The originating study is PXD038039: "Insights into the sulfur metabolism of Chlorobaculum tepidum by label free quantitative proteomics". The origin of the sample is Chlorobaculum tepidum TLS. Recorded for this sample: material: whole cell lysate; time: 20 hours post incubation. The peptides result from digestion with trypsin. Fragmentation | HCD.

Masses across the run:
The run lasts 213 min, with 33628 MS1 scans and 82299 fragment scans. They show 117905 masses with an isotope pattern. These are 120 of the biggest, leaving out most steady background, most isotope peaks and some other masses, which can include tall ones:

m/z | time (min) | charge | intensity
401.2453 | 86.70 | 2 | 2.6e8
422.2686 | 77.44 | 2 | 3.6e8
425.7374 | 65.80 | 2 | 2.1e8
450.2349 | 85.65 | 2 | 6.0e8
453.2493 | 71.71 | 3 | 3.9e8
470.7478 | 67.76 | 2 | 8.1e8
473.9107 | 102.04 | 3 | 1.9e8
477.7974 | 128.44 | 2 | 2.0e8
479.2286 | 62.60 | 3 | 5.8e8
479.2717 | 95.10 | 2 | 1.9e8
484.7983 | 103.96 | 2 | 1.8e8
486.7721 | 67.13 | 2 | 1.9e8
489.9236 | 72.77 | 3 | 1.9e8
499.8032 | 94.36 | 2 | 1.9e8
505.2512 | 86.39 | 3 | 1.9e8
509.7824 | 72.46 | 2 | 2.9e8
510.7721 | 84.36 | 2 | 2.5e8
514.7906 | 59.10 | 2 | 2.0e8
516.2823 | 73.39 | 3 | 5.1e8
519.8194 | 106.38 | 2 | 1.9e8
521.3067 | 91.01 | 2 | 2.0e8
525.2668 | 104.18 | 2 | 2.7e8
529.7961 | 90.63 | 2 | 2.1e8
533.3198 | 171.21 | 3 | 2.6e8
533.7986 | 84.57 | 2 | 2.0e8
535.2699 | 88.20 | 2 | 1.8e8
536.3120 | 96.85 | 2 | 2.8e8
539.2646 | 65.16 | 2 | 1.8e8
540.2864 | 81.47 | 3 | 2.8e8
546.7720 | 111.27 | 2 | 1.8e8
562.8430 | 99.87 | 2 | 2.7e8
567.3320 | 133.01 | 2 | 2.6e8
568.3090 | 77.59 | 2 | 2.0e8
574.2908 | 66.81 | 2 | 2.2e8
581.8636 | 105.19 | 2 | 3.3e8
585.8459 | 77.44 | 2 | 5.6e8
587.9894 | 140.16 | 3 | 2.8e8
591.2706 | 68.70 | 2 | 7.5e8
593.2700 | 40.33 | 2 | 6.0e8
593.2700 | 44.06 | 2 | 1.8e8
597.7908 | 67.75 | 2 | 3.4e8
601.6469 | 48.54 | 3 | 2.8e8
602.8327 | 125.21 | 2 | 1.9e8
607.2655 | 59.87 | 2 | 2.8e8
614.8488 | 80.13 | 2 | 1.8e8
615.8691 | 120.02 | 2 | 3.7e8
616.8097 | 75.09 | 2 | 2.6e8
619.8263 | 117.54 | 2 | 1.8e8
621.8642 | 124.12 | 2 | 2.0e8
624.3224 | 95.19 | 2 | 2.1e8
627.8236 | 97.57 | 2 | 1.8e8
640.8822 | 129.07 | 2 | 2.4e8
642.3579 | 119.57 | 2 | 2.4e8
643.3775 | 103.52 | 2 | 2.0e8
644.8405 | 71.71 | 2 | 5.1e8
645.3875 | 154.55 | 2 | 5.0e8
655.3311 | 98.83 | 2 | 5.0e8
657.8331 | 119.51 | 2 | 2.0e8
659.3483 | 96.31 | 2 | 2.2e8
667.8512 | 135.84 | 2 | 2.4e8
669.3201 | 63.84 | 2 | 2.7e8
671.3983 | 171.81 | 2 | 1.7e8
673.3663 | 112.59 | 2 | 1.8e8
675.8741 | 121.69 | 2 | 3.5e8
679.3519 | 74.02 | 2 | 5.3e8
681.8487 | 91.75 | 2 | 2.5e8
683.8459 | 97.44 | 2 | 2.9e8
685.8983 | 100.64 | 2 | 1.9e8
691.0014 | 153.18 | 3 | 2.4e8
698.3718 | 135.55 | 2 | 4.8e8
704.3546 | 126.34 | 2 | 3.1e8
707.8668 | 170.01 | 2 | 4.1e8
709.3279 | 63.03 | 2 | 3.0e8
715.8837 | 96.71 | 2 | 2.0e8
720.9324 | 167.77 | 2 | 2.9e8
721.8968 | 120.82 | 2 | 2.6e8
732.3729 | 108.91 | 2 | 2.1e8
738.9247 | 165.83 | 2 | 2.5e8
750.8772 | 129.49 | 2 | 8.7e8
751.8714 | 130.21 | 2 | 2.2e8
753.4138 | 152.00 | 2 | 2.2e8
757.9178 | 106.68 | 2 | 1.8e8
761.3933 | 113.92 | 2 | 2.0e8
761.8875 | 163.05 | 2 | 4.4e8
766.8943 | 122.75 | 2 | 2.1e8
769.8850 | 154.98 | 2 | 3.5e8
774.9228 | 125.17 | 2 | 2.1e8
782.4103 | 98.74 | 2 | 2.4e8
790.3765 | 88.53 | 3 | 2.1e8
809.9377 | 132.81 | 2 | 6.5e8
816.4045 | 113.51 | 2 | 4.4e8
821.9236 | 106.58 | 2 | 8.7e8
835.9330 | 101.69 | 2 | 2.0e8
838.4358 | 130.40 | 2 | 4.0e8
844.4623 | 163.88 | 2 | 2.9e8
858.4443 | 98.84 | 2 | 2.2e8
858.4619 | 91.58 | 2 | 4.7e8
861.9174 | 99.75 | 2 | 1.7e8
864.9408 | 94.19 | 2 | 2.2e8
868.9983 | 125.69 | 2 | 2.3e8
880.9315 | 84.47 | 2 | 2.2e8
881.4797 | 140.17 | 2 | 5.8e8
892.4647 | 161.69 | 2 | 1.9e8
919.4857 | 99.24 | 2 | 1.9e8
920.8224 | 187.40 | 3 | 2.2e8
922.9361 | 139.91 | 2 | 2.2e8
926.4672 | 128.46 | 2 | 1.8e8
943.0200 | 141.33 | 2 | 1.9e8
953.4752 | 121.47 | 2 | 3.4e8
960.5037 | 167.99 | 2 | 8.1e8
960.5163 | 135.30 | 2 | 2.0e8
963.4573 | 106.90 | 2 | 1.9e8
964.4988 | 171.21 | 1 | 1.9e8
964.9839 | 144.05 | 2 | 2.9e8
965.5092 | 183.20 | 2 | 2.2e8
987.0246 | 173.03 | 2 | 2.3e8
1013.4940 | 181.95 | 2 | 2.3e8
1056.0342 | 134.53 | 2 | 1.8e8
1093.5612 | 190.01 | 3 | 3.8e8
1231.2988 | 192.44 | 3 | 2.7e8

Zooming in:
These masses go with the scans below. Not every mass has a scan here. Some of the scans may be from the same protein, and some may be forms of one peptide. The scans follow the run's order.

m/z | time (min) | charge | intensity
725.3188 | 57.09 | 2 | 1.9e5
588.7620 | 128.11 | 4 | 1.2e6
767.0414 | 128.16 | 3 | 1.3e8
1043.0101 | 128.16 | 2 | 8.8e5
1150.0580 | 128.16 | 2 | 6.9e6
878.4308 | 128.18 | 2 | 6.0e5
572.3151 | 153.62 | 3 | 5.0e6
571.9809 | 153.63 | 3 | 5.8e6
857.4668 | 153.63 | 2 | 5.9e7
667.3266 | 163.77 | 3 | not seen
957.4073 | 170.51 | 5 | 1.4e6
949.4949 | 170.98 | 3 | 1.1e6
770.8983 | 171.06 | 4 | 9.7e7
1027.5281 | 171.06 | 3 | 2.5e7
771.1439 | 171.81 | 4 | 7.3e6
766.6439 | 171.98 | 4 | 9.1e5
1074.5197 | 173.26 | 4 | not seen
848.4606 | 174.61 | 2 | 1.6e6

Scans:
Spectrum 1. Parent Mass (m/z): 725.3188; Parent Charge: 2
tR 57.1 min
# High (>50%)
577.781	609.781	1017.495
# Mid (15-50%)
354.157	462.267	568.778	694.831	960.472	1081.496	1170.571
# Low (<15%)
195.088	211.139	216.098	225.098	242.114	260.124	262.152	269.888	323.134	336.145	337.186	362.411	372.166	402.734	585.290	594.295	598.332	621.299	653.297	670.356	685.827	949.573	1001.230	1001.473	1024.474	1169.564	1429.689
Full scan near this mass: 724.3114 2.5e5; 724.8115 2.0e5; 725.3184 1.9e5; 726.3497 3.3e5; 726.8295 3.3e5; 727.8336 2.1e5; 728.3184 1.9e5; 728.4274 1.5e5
Annotation: none
Match: no reliable match

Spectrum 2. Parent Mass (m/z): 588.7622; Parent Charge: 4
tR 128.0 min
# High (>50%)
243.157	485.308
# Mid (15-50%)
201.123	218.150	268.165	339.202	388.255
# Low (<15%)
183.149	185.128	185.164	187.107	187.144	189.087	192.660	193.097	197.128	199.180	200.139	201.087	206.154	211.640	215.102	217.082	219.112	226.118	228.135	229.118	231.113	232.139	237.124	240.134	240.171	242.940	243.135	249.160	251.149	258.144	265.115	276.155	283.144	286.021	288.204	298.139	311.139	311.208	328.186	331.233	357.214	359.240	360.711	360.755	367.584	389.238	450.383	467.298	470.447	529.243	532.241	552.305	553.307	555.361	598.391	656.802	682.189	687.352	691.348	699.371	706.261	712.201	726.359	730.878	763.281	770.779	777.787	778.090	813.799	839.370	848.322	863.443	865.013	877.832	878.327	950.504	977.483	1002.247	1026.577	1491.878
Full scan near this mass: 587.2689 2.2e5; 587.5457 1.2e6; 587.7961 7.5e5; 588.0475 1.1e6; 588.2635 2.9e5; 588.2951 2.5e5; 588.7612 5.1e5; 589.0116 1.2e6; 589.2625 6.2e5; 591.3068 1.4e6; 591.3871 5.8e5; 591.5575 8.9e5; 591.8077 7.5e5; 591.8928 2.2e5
Annotation: 485.308 y5+ | 243.157 y5++ | 218.150 y2+ | 388.255 y4+ | 268.165 int LPG | 201.123 y2-NH3+ | 339.202 int PGIA | 215.102 b2+ | 699.371 y13++ | 598.391 y6+ | 200.139 y2-H2O+ | 187.107 a2+ | 777.787 b13++ | 331.233 y3+ | 1026.577 y10+ | 712.201 b6+ | 243.135 int EL | 201.087 int AE | 229.118 int DI | 529.243 int YHLD | 251.149 int HL | 328.186 b3+ | 185.128 int IA
Match: VDISEDENAYHLDAELPGIAK and an iron(III) ion in place of three protons (+52.911 Da), position not fixed by the fragments
Confidence: very likely

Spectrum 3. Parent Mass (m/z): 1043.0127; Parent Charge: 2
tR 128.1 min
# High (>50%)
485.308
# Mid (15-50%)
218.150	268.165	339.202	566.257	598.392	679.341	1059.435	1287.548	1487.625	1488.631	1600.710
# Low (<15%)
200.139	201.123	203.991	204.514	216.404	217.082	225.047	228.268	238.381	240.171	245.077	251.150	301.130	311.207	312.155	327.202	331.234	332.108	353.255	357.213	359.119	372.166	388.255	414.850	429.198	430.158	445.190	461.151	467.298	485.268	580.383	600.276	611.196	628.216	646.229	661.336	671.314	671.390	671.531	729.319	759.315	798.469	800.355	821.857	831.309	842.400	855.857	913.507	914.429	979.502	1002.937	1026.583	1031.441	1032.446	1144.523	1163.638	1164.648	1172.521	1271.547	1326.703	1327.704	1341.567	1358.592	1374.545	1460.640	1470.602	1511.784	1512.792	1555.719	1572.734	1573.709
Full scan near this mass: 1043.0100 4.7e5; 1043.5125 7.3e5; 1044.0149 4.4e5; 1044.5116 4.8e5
Against scan 2, this peptide measures about 267.01 Da lighter. Recurring here: scan 2's y2+, y3+, y4+, y5+, y6+ and y10+. Shifted by that mass: scan 2's b6+ to 445.190 (b4+ here).
Annotation: 485.308 y5+ | 218.150 y2+ | 1488.631 b13+ iso1 | 1487.625 b13+ | 268.165 int LPG | 1600.710 b14+ | 339.202 int PGIA | 1059.435 b9+ | 598.392 y6+ | 1287.548 b11+ | 388.255 y4+ | 1164.648 y11+ iso1 | 1163.638 y11+ | 201.123 b2+ | 1026.583 y10+ | 1172.521 b10+ | 759.315 b7+ | 331.234 y3+ | 1358.592 b12+ | 301.130 int YH | 251.150 int HL | 332.108 int SED | 1470.602 b13-NH3+ | 1512.792 y14+ iso1 | 245.077 int ED | 1327.704 y12+ iso1 | 359.119 int DEN | 798.469 y8+ | 1511.784 y14+ | 200.139 y2-H2O+ | 1326.703 y12+ | 1341.567 b12-NH3+ | 312.155 b3-H2O+ | 430.158 int DENA | 217.082 int SE | 1144.523 a10+ | 372.166 int AYH | 461.151 int SEDE | 1031.441 a9+ | 429.198 int LDAE | 445.190 b4+
Match: ISEDENAYHLDAELPGIAK
Confidence: near certain

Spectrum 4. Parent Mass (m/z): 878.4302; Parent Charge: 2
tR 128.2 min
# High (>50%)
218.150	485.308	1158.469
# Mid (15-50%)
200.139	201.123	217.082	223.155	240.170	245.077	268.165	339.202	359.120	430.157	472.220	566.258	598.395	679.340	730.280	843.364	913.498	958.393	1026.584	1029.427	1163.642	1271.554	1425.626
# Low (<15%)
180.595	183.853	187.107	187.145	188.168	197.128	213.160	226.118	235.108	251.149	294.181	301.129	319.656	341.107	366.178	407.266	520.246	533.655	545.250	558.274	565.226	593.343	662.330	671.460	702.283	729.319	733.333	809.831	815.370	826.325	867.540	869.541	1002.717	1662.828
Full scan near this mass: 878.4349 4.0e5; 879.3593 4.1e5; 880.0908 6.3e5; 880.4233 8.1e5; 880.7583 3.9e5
Against scan 3, this peptide measures about 329.16 Da lighter. The two peak together, so the shorter may have broken off the longer in the ion source. Shared peaks include that scan's y2+, y5+, y6+, y10+ and y11+. Moved by the same mass: that scan's b7+ to 430.157 (b4+ here), b9+ to 730.280 (b6+ here), b10+ to 843.364 (b7+ here), b11+ to 958.393 (b8+ here), b12+ to 1029.427 (b9+ here).
Annotation: 485.308 y5+ | 1158.469 b10+ | 218.150 y2+ | 730.280 b6+ | 1271.554 b11+ | 430.157 b4+ | 359.120 b3+ | 913.498 y9+ | 843.364 b7+ | 1425.626 b13+ | 268.165 int LPG | 958.393 b8+ | 339.202 int PGIA | 1026.584 y10+ | 1163.642 y11+ | 217.082 a2+ | 245.077 b2+ | 223.155 int HL-CO | 1029.427 b9+ | 200.139 y2-H2O+ | 201.123 y2-NH3+ | 598.395 y6+ | 702.283 a6+ | 815.370 a7+ | 251.149 int HL | 301.129 int YH | 235.108 int AY | 366.178 int HLD | 341.107 b3-H2O+
Match: DENAYHLDAELPGIAK
Confidence: near certain

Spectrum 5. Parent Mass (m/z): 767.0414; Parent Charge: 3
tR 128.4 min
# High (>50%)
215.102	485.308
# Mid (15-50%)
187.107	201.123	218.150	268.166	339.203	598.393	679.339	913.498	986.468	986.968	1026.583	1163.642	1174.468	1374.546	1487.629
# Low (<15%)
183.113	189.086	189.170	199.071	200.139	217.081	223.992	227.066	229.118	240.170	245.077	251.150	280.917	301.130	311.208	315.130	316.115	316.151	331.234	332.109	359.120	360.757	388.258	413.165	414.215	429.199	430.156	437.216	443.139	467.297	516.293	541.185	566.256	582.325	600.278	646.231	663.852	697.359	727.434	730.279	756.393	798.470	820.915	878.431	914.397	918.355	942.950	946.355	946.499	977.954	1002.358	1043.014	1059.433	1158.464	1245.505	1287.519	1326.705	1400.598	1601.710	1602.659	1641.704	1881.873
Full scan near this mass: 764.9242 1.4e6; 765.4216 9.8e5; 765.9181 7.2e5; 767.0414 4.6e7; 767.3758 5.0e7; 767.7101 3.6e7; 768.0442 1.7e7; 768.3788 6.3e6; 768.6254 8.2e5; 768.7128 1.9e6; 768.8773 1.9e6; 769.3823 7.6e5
Relative to scan 2, the neutral mass is about 52.92 Da lighter. Shared peaks include scan 2's b2+, y2+, y3+, y4+, y5+, y6+ and y10+.
Annotation: 485.308 y5+ | 215.102 b2+ | 218.150 y2+ | 201.123 y2-NH3+ | 187.107 a2+ | 1163.642 y11+ | 1026.583 y10+ | 268.166 int LPG | 986.968 y18++ iso1 | 339.203 int PGIA | 913.498 y9+ | 598.393 y6+ | 986.468 y18++ | 1326.705 y12+ | 245.077 int ED | 798.470 y8+ | 217.081 int SE | 251.150 int HL | 582.325 y11++ | 332.109 int SED | 200.139 y2-H2O+ | 388.258 y4+ | 301.130 int YH | 878.431 y16++ | 430.156 int DENA | 359.120 int DEN | 1043.014 y19++ | 756.393 y14++ | 820.915 y15++ | 942.950 y17++ | 727.434 y7+ | 316.151 int DIS | 316.115 int DAE | 315.130 int ENA | 331.234 y3+ | 429.199 int LDAE | 229.118 int DI | 414.215 int YHL | 977.954 y18-NH3++ | 663.852 y12++ | 189.086 int SE-CO | 437.216 int HLDA | 227.066 int ED-H2O | 199.071 int SE-H2O
Match: VDISEDENAYHLDAELPGIAK
Confidence: near certain

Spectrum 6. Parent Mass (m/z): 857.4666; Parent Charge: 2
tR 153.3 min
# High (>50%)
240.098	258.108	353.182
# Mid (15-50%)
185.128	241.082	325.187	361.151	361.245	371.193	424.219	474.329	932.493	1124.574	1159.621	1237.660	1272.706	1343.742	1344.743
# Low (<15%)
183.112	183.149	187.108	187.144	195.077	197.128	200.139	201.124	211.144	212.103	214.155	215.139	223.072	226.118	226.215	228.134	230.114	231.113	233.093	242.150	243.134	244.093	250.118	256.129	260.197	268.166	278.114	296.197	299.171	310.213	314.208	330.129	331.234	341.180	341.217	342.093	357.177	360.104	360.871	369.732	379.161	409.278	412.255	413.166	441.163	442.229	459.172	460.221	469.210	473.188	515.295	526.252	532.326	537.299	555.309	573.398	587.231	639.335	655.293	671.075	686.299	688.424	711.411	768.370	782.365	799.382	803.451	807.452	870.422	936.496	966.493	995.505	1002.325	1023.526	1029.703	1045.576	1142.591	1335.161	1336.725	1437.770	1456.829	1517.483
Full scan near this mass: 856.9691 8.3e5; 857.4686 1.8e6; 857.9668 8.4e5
Annotation: 258.108 b2+ | 240.098 b2-H2O+ | 353.182 b3-H2O+ | 424.219 b4-H2O+ | 474.329 y4+ | 1159.621 y10+ | 371.193 b3+ | 1344.743 y12+ iso1 | 932.493 y8+ | 1343.742 y12+ | 1272.706 y11+ | 361.245 y3+ | 185.128 int IA | 241.082 b2-NH3+ | 573.398 y5+ | 1045.576 y9+ | 200.139 int LN-CO | 442.229 b4+ | 260.197 y2+ | 299.171 int ALN | 228.134 int LN | 412.255 int IALN | 803.451 y7+ | 243.134 int IE | 197.128 int LT-H2O | 357.177 int NIE | 473.188 int IEDD | 688.424 y6+ | 330.129 int DDV | 215.139 int LT | 214.155 int QI-CO | 360.104 int EDD | 296.197 int VLT-H2O | 1142.591 y10-NH3+ | 459.172 int EDDV | 555.309 b5+ | 1456.829 y13+ | 242.150 int QI | 230.114 a2+ | 537.299 b5-H2O+ | 314.208 int VLT | 341.217 int LNI | 342.093 int EDD-H2O | 187.144 int LT-CO
Match: EQIALNIEDDVLTIK
Confidence: near certain
Probably co-isolated: NYTVITSEQFPFIR (2+, m/z 857.94): 278.114 b2+ | 379.161 b3+ | 532.326 y4+ | 807.452 y6+ | 936.496 y7+ | 1023.526 y8+ | 1124.574 y9+ | 1237.660 y10+ | 1336.725 y11+ | 1437.770 y12+

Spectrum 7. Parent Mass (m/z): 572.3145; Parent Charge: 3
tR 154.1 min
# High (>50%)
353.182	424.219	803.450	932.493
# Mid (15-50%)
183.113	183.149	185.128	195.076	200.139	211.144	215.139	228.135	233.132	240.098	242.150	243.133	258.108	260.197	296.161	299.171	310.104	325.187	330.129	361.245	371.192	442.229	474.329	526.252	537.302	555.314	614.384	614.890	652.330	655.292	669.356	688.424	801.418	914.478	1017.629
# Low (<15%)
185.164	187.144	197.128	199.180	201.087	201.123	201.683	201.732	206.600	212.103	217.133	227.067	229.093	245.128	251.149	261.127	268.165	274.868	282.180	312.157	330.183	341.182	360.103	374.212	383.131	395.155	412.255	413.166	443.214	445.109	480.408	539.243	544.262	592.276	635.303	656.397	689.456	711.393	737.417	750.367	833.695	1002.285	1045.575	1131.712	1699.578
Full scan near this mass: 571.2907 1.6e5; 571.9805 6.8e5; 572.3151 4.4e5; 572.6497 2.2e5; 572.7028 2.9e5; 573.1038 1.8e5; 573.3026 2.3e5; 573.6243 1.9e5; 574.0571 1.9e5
Annotation: 803.450 y7+ | 932.493 y8+ | 424.219 b4-H2O+ | 353.182 b3-H2O+ | 442.229 b4+ | 240.098 b2-H2O+ | 474.329 y4+ | 258.108 b2+ | 914.478 y8-H2O+ | 260.197 y2+ | 330.129 int DDV | 555.314 b5+ | 371.192 b3+ | 361.245 y3+ | 242.150 int QI | 652.330 b6-NH3+ | 669.356 b6+ | 185.128 int IA | 243.133 int IE | 688.424 y6+ | 299.171 int ALN | 215.139 int LT | 228.135 int LN | 200.139 int LN-CO | 537.302 b5-H2O+ | 1045.575 y9+ | 187.144 int LT-CO | 197.128 int LT-H2O | 412.255 int IALN | 360.103 int EDD | 443.214 int DDVL
Match: EQIALNIEDDVLTIK with an M+1 precursor
Confidence: near certain

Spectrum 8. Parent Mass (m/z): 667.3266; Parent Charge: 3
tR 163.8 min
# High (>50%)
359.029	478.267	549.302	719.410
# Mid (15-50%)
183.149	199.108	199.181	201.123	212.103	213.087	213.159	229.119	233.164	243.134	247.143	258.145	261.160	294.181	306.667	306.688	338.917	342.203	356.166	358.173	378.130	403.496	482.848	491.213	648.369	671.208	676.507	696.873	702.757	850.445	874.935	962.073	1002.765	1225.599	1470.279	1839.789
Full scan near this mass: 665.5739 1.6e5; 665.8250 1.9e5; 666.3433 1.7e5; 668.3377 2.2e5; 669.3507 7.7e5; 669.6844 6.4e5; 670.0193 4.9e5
Annotation: 478.267 y4+ | 719.410 y7+ | 549.302 y5+ | 850.445 y8+ | 648.369 y6+ | 233.164 a2+ | 491.213 b4+ | 294.181 y2+ | 378.130 int FDD | 261.160 b2+ | 358.173 b3-H2O+
Match: LFDDIWSGSQMAVAPSFK with an M+1 precursor
Confidence: very likely

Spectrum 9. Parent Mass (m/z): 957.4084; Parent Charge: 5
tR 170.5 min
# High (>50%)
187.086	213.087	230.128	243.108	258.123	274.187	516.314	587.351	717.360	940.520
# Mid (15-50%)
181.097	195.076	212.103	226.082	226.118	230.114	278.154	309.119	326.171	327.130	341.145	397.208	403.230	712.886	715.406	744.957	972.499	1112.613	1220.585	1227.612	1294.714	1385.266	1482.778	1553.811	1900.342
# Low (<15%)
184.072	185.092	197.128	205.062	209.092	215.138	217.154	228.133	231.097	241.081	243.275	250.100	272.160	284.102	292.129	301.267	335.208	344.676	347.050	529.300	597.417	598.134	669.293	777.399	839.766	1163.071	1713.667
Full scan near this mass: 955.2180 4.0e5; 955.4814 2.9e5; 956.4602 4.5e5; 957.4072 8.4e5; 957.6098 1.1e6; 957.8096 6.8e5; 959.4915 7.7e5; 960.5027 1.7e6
Annotation: none
Match: no peptide assigned

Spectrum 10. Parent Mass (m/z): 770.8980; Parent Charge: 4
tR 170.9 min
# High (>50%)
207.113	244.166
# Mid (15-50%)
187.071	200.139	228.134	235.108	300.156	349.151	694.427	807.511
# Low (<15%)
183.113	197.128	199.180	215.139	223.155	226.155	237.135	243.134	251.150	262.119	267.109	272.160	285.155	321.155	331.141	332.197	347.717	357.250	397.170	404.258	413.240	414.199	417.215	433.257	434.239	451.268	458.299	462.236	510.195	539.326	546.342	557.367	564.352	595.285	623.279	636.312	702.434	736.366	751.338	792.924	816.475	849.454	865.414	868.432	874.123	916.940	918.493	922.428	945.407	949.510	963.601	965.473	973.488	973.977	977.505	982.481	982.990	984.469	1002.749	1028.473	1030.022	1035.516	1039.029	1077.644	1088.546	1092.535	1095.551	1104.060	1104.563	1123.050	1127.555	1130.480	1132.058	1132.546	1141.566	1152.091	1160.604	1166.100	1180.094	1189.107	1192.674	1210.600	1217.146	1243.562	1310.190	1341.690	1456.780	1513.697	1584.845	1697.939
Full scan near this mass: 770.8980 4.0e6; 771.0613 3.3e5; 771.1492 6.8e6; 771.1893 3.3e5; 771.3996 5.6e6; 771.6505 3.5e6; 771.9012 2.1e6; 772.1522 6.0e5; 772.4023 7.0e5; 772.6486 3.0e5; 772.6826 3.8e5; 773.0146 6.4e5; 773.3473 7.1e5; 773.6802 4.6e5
Annotation: 207.113 a2+ | 244.166 y2+ | 200.139 int NI-CO | 235.108 b2+ | 349.151 b3+ | 300.156 int IGE | 807.511 y7+ | 694.427 y6+ | 228.134 int NI | 187.071 int GE | 1104.563 y20++ iso1 | 458.299 y4+ | 1584.845 y15+ | 1160.604 y21++ | 251.150 int HI | 510.195 int DQEH | 557.367 y5+ | 1104.060 y20++ | 226.155 y2-H2O+ | 963.601 y9+ | 451.268 int LHVT | 357.250 y3+ | 262.119 int FN | 1077.644 y10+ | 1192.674 y11+ | 215.139 int TL | 223.155 int HI-CO | 1456.780 y13+ | 434.239 a4+ | 197.128 int TL-H2O | 1095.551 y20-NH3++ | 413.240 int IGEI | 539.326 y10++ | 321.155 a3+ | 285.155 int NIG | 462.236 b4+ | 1697.939 y16+ | 347.717 y6++ | 1217.146 y22++ | 243.134 int EI | 331.141 b3-H2O+ | 404.258 y7++ | 1152.091 y21-NH3++ | 792.924 y15++ | 414.199 int NIGE | 267.109 int EH | 237.135 int HV
Match: SFNIGEIIDQEHIGATYDNGVLHVTLPK
Confidence: near certain

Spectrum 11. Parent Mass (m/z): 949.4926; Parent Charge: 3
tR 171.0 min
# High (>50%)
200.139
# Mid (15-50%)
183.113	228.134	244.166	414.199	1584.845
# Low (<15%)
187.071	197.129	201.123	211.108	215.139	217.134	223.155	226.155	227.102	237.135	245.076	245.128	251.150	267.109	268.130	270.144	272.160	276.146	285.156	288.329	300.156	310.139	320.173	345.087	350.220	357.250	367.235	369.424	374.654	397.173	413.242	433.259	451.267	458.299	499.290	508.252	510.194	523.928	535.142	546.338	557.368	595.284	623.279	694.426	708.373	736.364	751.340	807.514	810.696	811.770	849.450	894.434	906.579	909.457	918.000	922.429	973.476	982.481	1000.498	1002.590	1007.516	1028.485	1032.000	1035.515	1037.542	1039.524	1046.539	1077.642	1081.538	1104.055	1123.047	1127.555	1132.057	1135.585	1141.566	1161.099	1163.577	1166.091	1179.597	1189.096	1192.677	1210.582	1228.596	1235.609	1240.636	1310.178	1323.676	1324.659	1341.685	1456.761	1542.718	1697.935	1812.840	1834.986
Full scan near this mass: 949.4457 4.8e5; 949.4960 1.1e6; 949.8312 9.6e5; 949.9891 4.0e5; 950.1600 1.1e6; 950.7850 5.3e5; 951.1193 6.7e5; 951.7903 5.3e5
Compared with scan 10, the neutral mass is about 234.11 Da lighter. The peaks in common include scan 10's y5+, y6+, y7+, y10+, y11+, y15+, y16+ and y20++. Shifted by that mass: scan 10's b4+ to 228.134 (b2+ here).
Annotation: 200.139 a2+ | 228.134 b2+ | 244.166 y2+ | 1584.845 y15+ | 183.113 int VT-H2O | 414.199 b4+ | 285.156 b3+ | 300.156 int IGE | 694.426 y6+ | 1310.178 y24++ | 458.299 y4+ | 807.514 y7+ | 226.155 y2-H2O+ | 557.368 y5+ | 1341.685 b25-H2O++ | 397.173 b4-NH3+ | 1077.642 y10+ | 251.150 int HI | 211.108 b2-NH3+ | 510.194 int DQEH | 268.130 b3-NH3+ | 237.135 int HV | 357.250 y3+ | 451.267 int LHVT | 201.123 int VT | 1834.986 y17+ | 1697.935 y16+ | 223.155 int HI-CO | 197.129 int TL-H2O | 187.071 int GE | 267.109 int EH | 1046.539 y19++ | 1037.542 y19-H2O++ | 918.000 y17++ | 1192.677 y11+ | 1104.055 y20++ | 906.579 y8+ | 215.139 int TL | 413.242 int IGEI | 350.220 int VLH | 508.252 int QEHI
Match: NIGEIIDQEHIGATYDNGVLHVTLPK
Confidence: near certain

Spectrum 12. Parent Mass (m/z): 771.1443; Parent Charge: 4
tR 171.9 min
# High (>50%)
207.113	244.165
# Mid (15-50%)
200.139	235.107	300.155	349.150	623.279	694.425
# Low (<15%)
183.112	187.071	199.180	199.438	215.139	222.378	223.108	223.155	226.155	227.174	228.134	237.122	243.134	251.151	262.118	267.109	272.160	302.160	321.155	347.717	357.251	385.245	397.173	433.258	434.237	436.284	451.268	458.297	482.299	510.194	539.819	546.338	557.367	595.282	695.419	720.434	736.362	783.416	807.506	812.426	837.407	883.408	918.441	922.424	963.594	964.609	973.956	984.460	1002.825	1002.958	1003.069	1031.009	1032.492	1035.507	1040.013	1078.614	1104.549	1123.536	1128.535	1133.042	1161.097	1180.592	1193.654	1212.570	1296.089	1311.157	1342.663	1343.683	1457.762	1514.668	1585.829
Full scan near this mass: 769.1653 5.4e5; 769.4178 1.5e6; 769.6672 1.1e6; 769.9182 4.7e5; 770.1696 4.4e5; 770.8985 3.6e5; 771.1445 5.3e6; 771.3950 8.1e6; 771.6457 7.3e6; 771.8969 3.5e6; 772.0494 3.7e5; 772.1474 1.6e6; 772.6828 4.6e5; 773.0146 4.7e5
Relative to scan 10, the neutral mass is about 0.99 Da heavier. Recurring here: scan 10's y2+, y3+, y4+, y5+, y6+, y6++, y7+ and y9+. Shifted by that mass, divided by the ion's charge: scan 10's y10+ to 1078.614, y10++ to 539.819, y11+ to 1193.654, y13+ to 1457.762, y15+ to 1585.829.
Annotation: 207.113 a2+ | 244.165 y2+ | 235.107 b2+ | 200.139 int NI-CO | 349.150 b3+ | 300.155 int IGE | 694.425 y6+ | 1585.829 y15+ | 807.506 y7+ | 1104.549 y20++ | 228.134 int NI | 458.297 y4+ | 557.367 y5+ | 1161.097 y21++ | 510.194 int DQEH | 226.155 y2-H2O+ | 347.717 y6++ | 251.151 int HI | 1193.654 y11+ | 187.071 int GE | 262.118 int FN | 451.268 int LHVT | 963.594 y9+ | 321.155 a3+ | 199.180 int II-CO | 1457.762 y13+ | 223.155 int HI-CO | 482.299 y9++ | 267.109 int EH | 357.251 y3+ | 215.139 int TL | 539.819 y10++ | 1078.614 y10+ | 227.174 int II | 243.134 int EI
Match: SFNIGEIIDQEHIGATYDN[Deamidated]GVLHVTLPK
Confidence: near certain

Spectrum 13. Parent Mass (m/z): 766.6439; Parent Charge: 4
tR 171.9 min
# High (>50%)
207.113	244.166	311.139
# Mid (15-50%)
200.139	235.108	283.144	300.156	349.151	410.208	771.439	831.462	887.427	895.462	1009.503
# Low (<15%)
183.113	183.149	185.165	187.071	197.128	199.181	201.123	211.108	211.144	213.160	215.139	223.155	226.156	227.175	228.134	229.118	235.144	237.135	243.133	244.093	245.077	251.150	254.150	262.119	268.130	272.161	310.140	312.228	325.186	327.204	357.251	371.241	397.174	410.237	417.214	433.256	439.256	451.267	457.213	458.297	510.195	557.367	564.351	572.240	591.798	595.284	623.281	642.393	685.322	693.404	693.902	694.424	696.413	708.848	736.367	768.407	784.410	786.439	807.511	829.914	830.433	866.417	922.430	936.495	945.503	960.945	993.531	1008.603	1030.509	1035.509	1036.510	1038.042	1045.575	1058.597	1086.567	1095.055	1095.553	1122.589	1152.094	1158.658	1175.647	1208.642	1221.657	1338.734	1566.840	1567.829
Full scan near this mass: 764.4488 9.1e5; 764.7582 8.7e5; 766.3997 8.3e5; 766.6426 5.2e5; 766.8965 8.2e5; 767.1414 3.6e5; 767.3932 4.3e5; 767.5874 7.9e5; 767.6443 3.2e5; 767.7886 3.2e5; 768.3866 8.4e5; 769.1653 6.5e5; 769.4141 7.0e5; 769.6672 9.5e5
Relative to scan 10, this peptide measures about 17.02 Da lighter. Shared peaks include scan 10's b2+, b3+, y2+, y3+, y4+, y5+, y6+ and y7+. Moved by the same mass, divided by the ion's charge: scan 10's y11+ to 1175.647, y15+ to 1567.829, y15++ to 784.410, y20++ to 1095.553, y21++ to 1152.094.
Annotation: 207.113 a2+ | 244.166 y2+ | 235.108 b2+ | 349.151 b3+ | 300.156 int IGE | 694.424 y6+ | 1567.829 y15+ | 807.511 y7+ | 1095.553 y20++ | 1152.094 y21++ | 557.367 y5+ | 451.267 int LHVT | 510.195 int DQEH | 226.156 y2-H2O+ | 458.297 y4+ | 1208.642 y22++ | 357.251 y3+ | 1038.042 y19++ | 784.410 y15++ | 1175.647 y11+ | 768.407 y21+++
Match: SFNIGEIIDQEHIGATYDN[Ammonia-loss]GVLHVTLPK
Confidence: likely

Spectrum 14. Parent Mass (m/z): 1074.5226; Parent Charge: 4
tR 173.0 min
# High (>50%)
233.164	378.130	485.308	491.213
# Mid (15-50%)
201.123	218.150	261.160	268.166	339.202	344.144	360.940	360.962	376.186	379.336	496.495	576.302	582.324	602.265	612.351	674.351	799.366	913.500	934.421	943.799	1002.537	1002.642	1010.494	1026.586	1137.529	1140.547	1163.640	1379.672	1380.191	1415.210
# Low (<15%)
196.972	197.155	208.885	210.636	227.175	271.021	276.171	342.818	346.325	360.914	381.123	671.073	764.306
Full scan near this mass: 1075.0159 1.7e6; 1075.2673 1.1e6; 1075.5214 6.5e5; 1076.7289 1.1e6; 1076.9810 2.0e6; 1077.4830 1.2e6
Relative to scan 5, this peptide measures about 1995.96 Da heavier. The peaks in common include scan 5's y2+, y5+, y9+, y10+, y11+ and y11++.
Annotation: 485.308 y5+ | 491.213 b4+ | 233.164 a2+ | 378.130 int FDD | 1379.672 y25++ | 1163.640 y11+ | 261.160 b2+ | 1026.586 y10+ | 268.166 int VAP | 1415.210 y26++ | 943.799 y26+++ | 218.150 y2+ | 913.500 y9+ | 376.186 b3+ | 674.351 int PSFKVD | 339.202 int AVAP | 344.144 int DDI | 201.123 y2-NH3+ | 582.324 y11++ | 934.421 b8+ | 276.171 int FK
Match: LFDDIWSGSQM[Oxidation]AVAPSFKVDISEDENAYHLDAELPGIAK
Confidence: very likely

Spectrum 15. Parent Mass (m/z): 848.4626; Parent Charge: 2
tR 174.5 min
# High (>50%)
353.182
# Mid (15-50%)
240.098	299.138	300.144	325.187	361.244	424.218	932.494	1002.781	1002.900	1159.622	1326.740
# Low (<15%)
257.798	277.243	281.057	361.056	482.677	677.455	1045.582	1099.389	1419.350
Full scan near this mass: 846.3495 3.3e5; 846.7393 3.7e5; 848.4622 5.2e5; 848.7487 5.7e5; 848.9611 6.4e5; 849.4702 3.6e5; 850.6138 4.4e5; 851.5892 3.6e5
Against scan 6, the neutral mass is about 18.01 Da lighter. The peaks in common include scan 6's y3+, y8+, y9+ and y10+. Moved by the same mass: scan 6's b2+ to 240.098, b3+ to 353.182, b4+ to 424.218.
Annotation: 353.182 b3+ | 424.218 b4+ | 325.187 a3+ | 240.098 b2+ | 361.244 y3+ | 1159.622 y10+ | 932.494 y8+ | 1045.582 y9+
Match: [Glu->pyro-Glu]-EQIALNIEDDVLTIK
Confidence: likely

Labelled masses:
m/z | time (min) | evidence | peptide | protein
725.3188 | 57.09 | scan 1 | not assigned | -
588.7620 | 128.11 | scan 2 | VDISEDENAYHLDAELPGIAK, carrying an iron(III) ion in place of three protons (+52.911 Da) at an undetermined site | Heat shock protein, HSP20 family (Q8KEP2)
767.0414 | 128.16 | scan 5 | VDISEDENAYHLDAELPGIAK | Heat shock protein, HSP20 family (Q8KEP2)
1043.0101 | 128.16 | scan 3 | ISEDENAYHLDAELPGIAK | Heat shock protein, HSP20 family (Q8KEP2)
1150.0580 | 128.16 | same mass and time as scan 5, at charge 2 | VDISEDENAYHLDAELPGIAK | Heat shock protein, HSP20 family (Q8KEP2)
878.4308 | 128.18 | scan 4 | DENAYHLDAELPGIAK | Heat shock protein, HSP20 family (Q8KEP2)
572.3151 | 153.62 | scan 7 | EQIALNIEDDVLTIK with an M+1 precursor | Heat shock protein, HSP20 family (Q8KEP2)
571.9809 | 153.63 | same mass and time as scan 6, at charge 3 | EQIALNIEDDVLTIK | Heat shock protein, HSP20 family (Q8KEP2)
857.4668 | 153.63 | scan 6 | EQIALNIEDDVLTIK | Heat shock protein, HSP20 family (Q8KEP2)
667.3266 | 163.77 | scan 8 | LFDDIWSGSQMAVAPSFK with an M+1 precursor | Heat shock protein, HSP20 family (Q8KEP2)
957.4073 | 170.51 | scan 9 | not assigned | -
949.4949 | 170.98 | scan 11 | NIGEIIDQEHIGATYDNGVLHVTLPK | Heat shock protein, HSP20 family (Q8KEP2)
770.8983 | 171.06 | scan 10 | SFNIGEIIDQEHIGATYDNGVLHVTLPK | Heat shock protein, HSP20 family (Q8KEP2)
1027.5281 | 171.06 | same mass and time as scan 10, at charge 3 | SFNIGEIIDQEHIGATYDNGVLHVTLPK | Heat shock protein, HSP20 family (Q8KEP2)
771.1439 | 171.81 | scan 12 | SFNIGEIIDQEHIGATYDN[Deamidated]GVLHVTLPK | Heat shock protein, HSP20 family (Q8KEP2)
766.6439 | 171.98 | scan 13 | SFNIGEIIDQEHIGATYDN[Ammonia-loss]GVLHVTLPK (uncertain) | Heat shock protein, HSP20 family (Q8KEP2), if the peptide is right
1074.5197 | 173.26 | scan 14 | LFDDIWSGSQM[Oxidation]AVAPSFKVDISEDENAYHLDAELPGIAK | Heat shock protein, HSP20 family (Q8KEP2)
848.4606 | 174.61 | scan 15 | [Glu->pyro-Glu]-EQIALNIEDDVLTIK (uncertain) | Heat shock protein, HSP20 family (Q8KEP2), if the peptide is right

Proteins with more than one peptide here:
- Scans 2, 3, 4, 5, 6, 7, 8, 10, 11, 12 and 14: 8 peptides of Heat shock protein, HSP20 family (CT0644, Q8KEP2). These scans cover residues 12-65 and 92-119 of its 132 residues. Scans 13 and 15 may belong here too.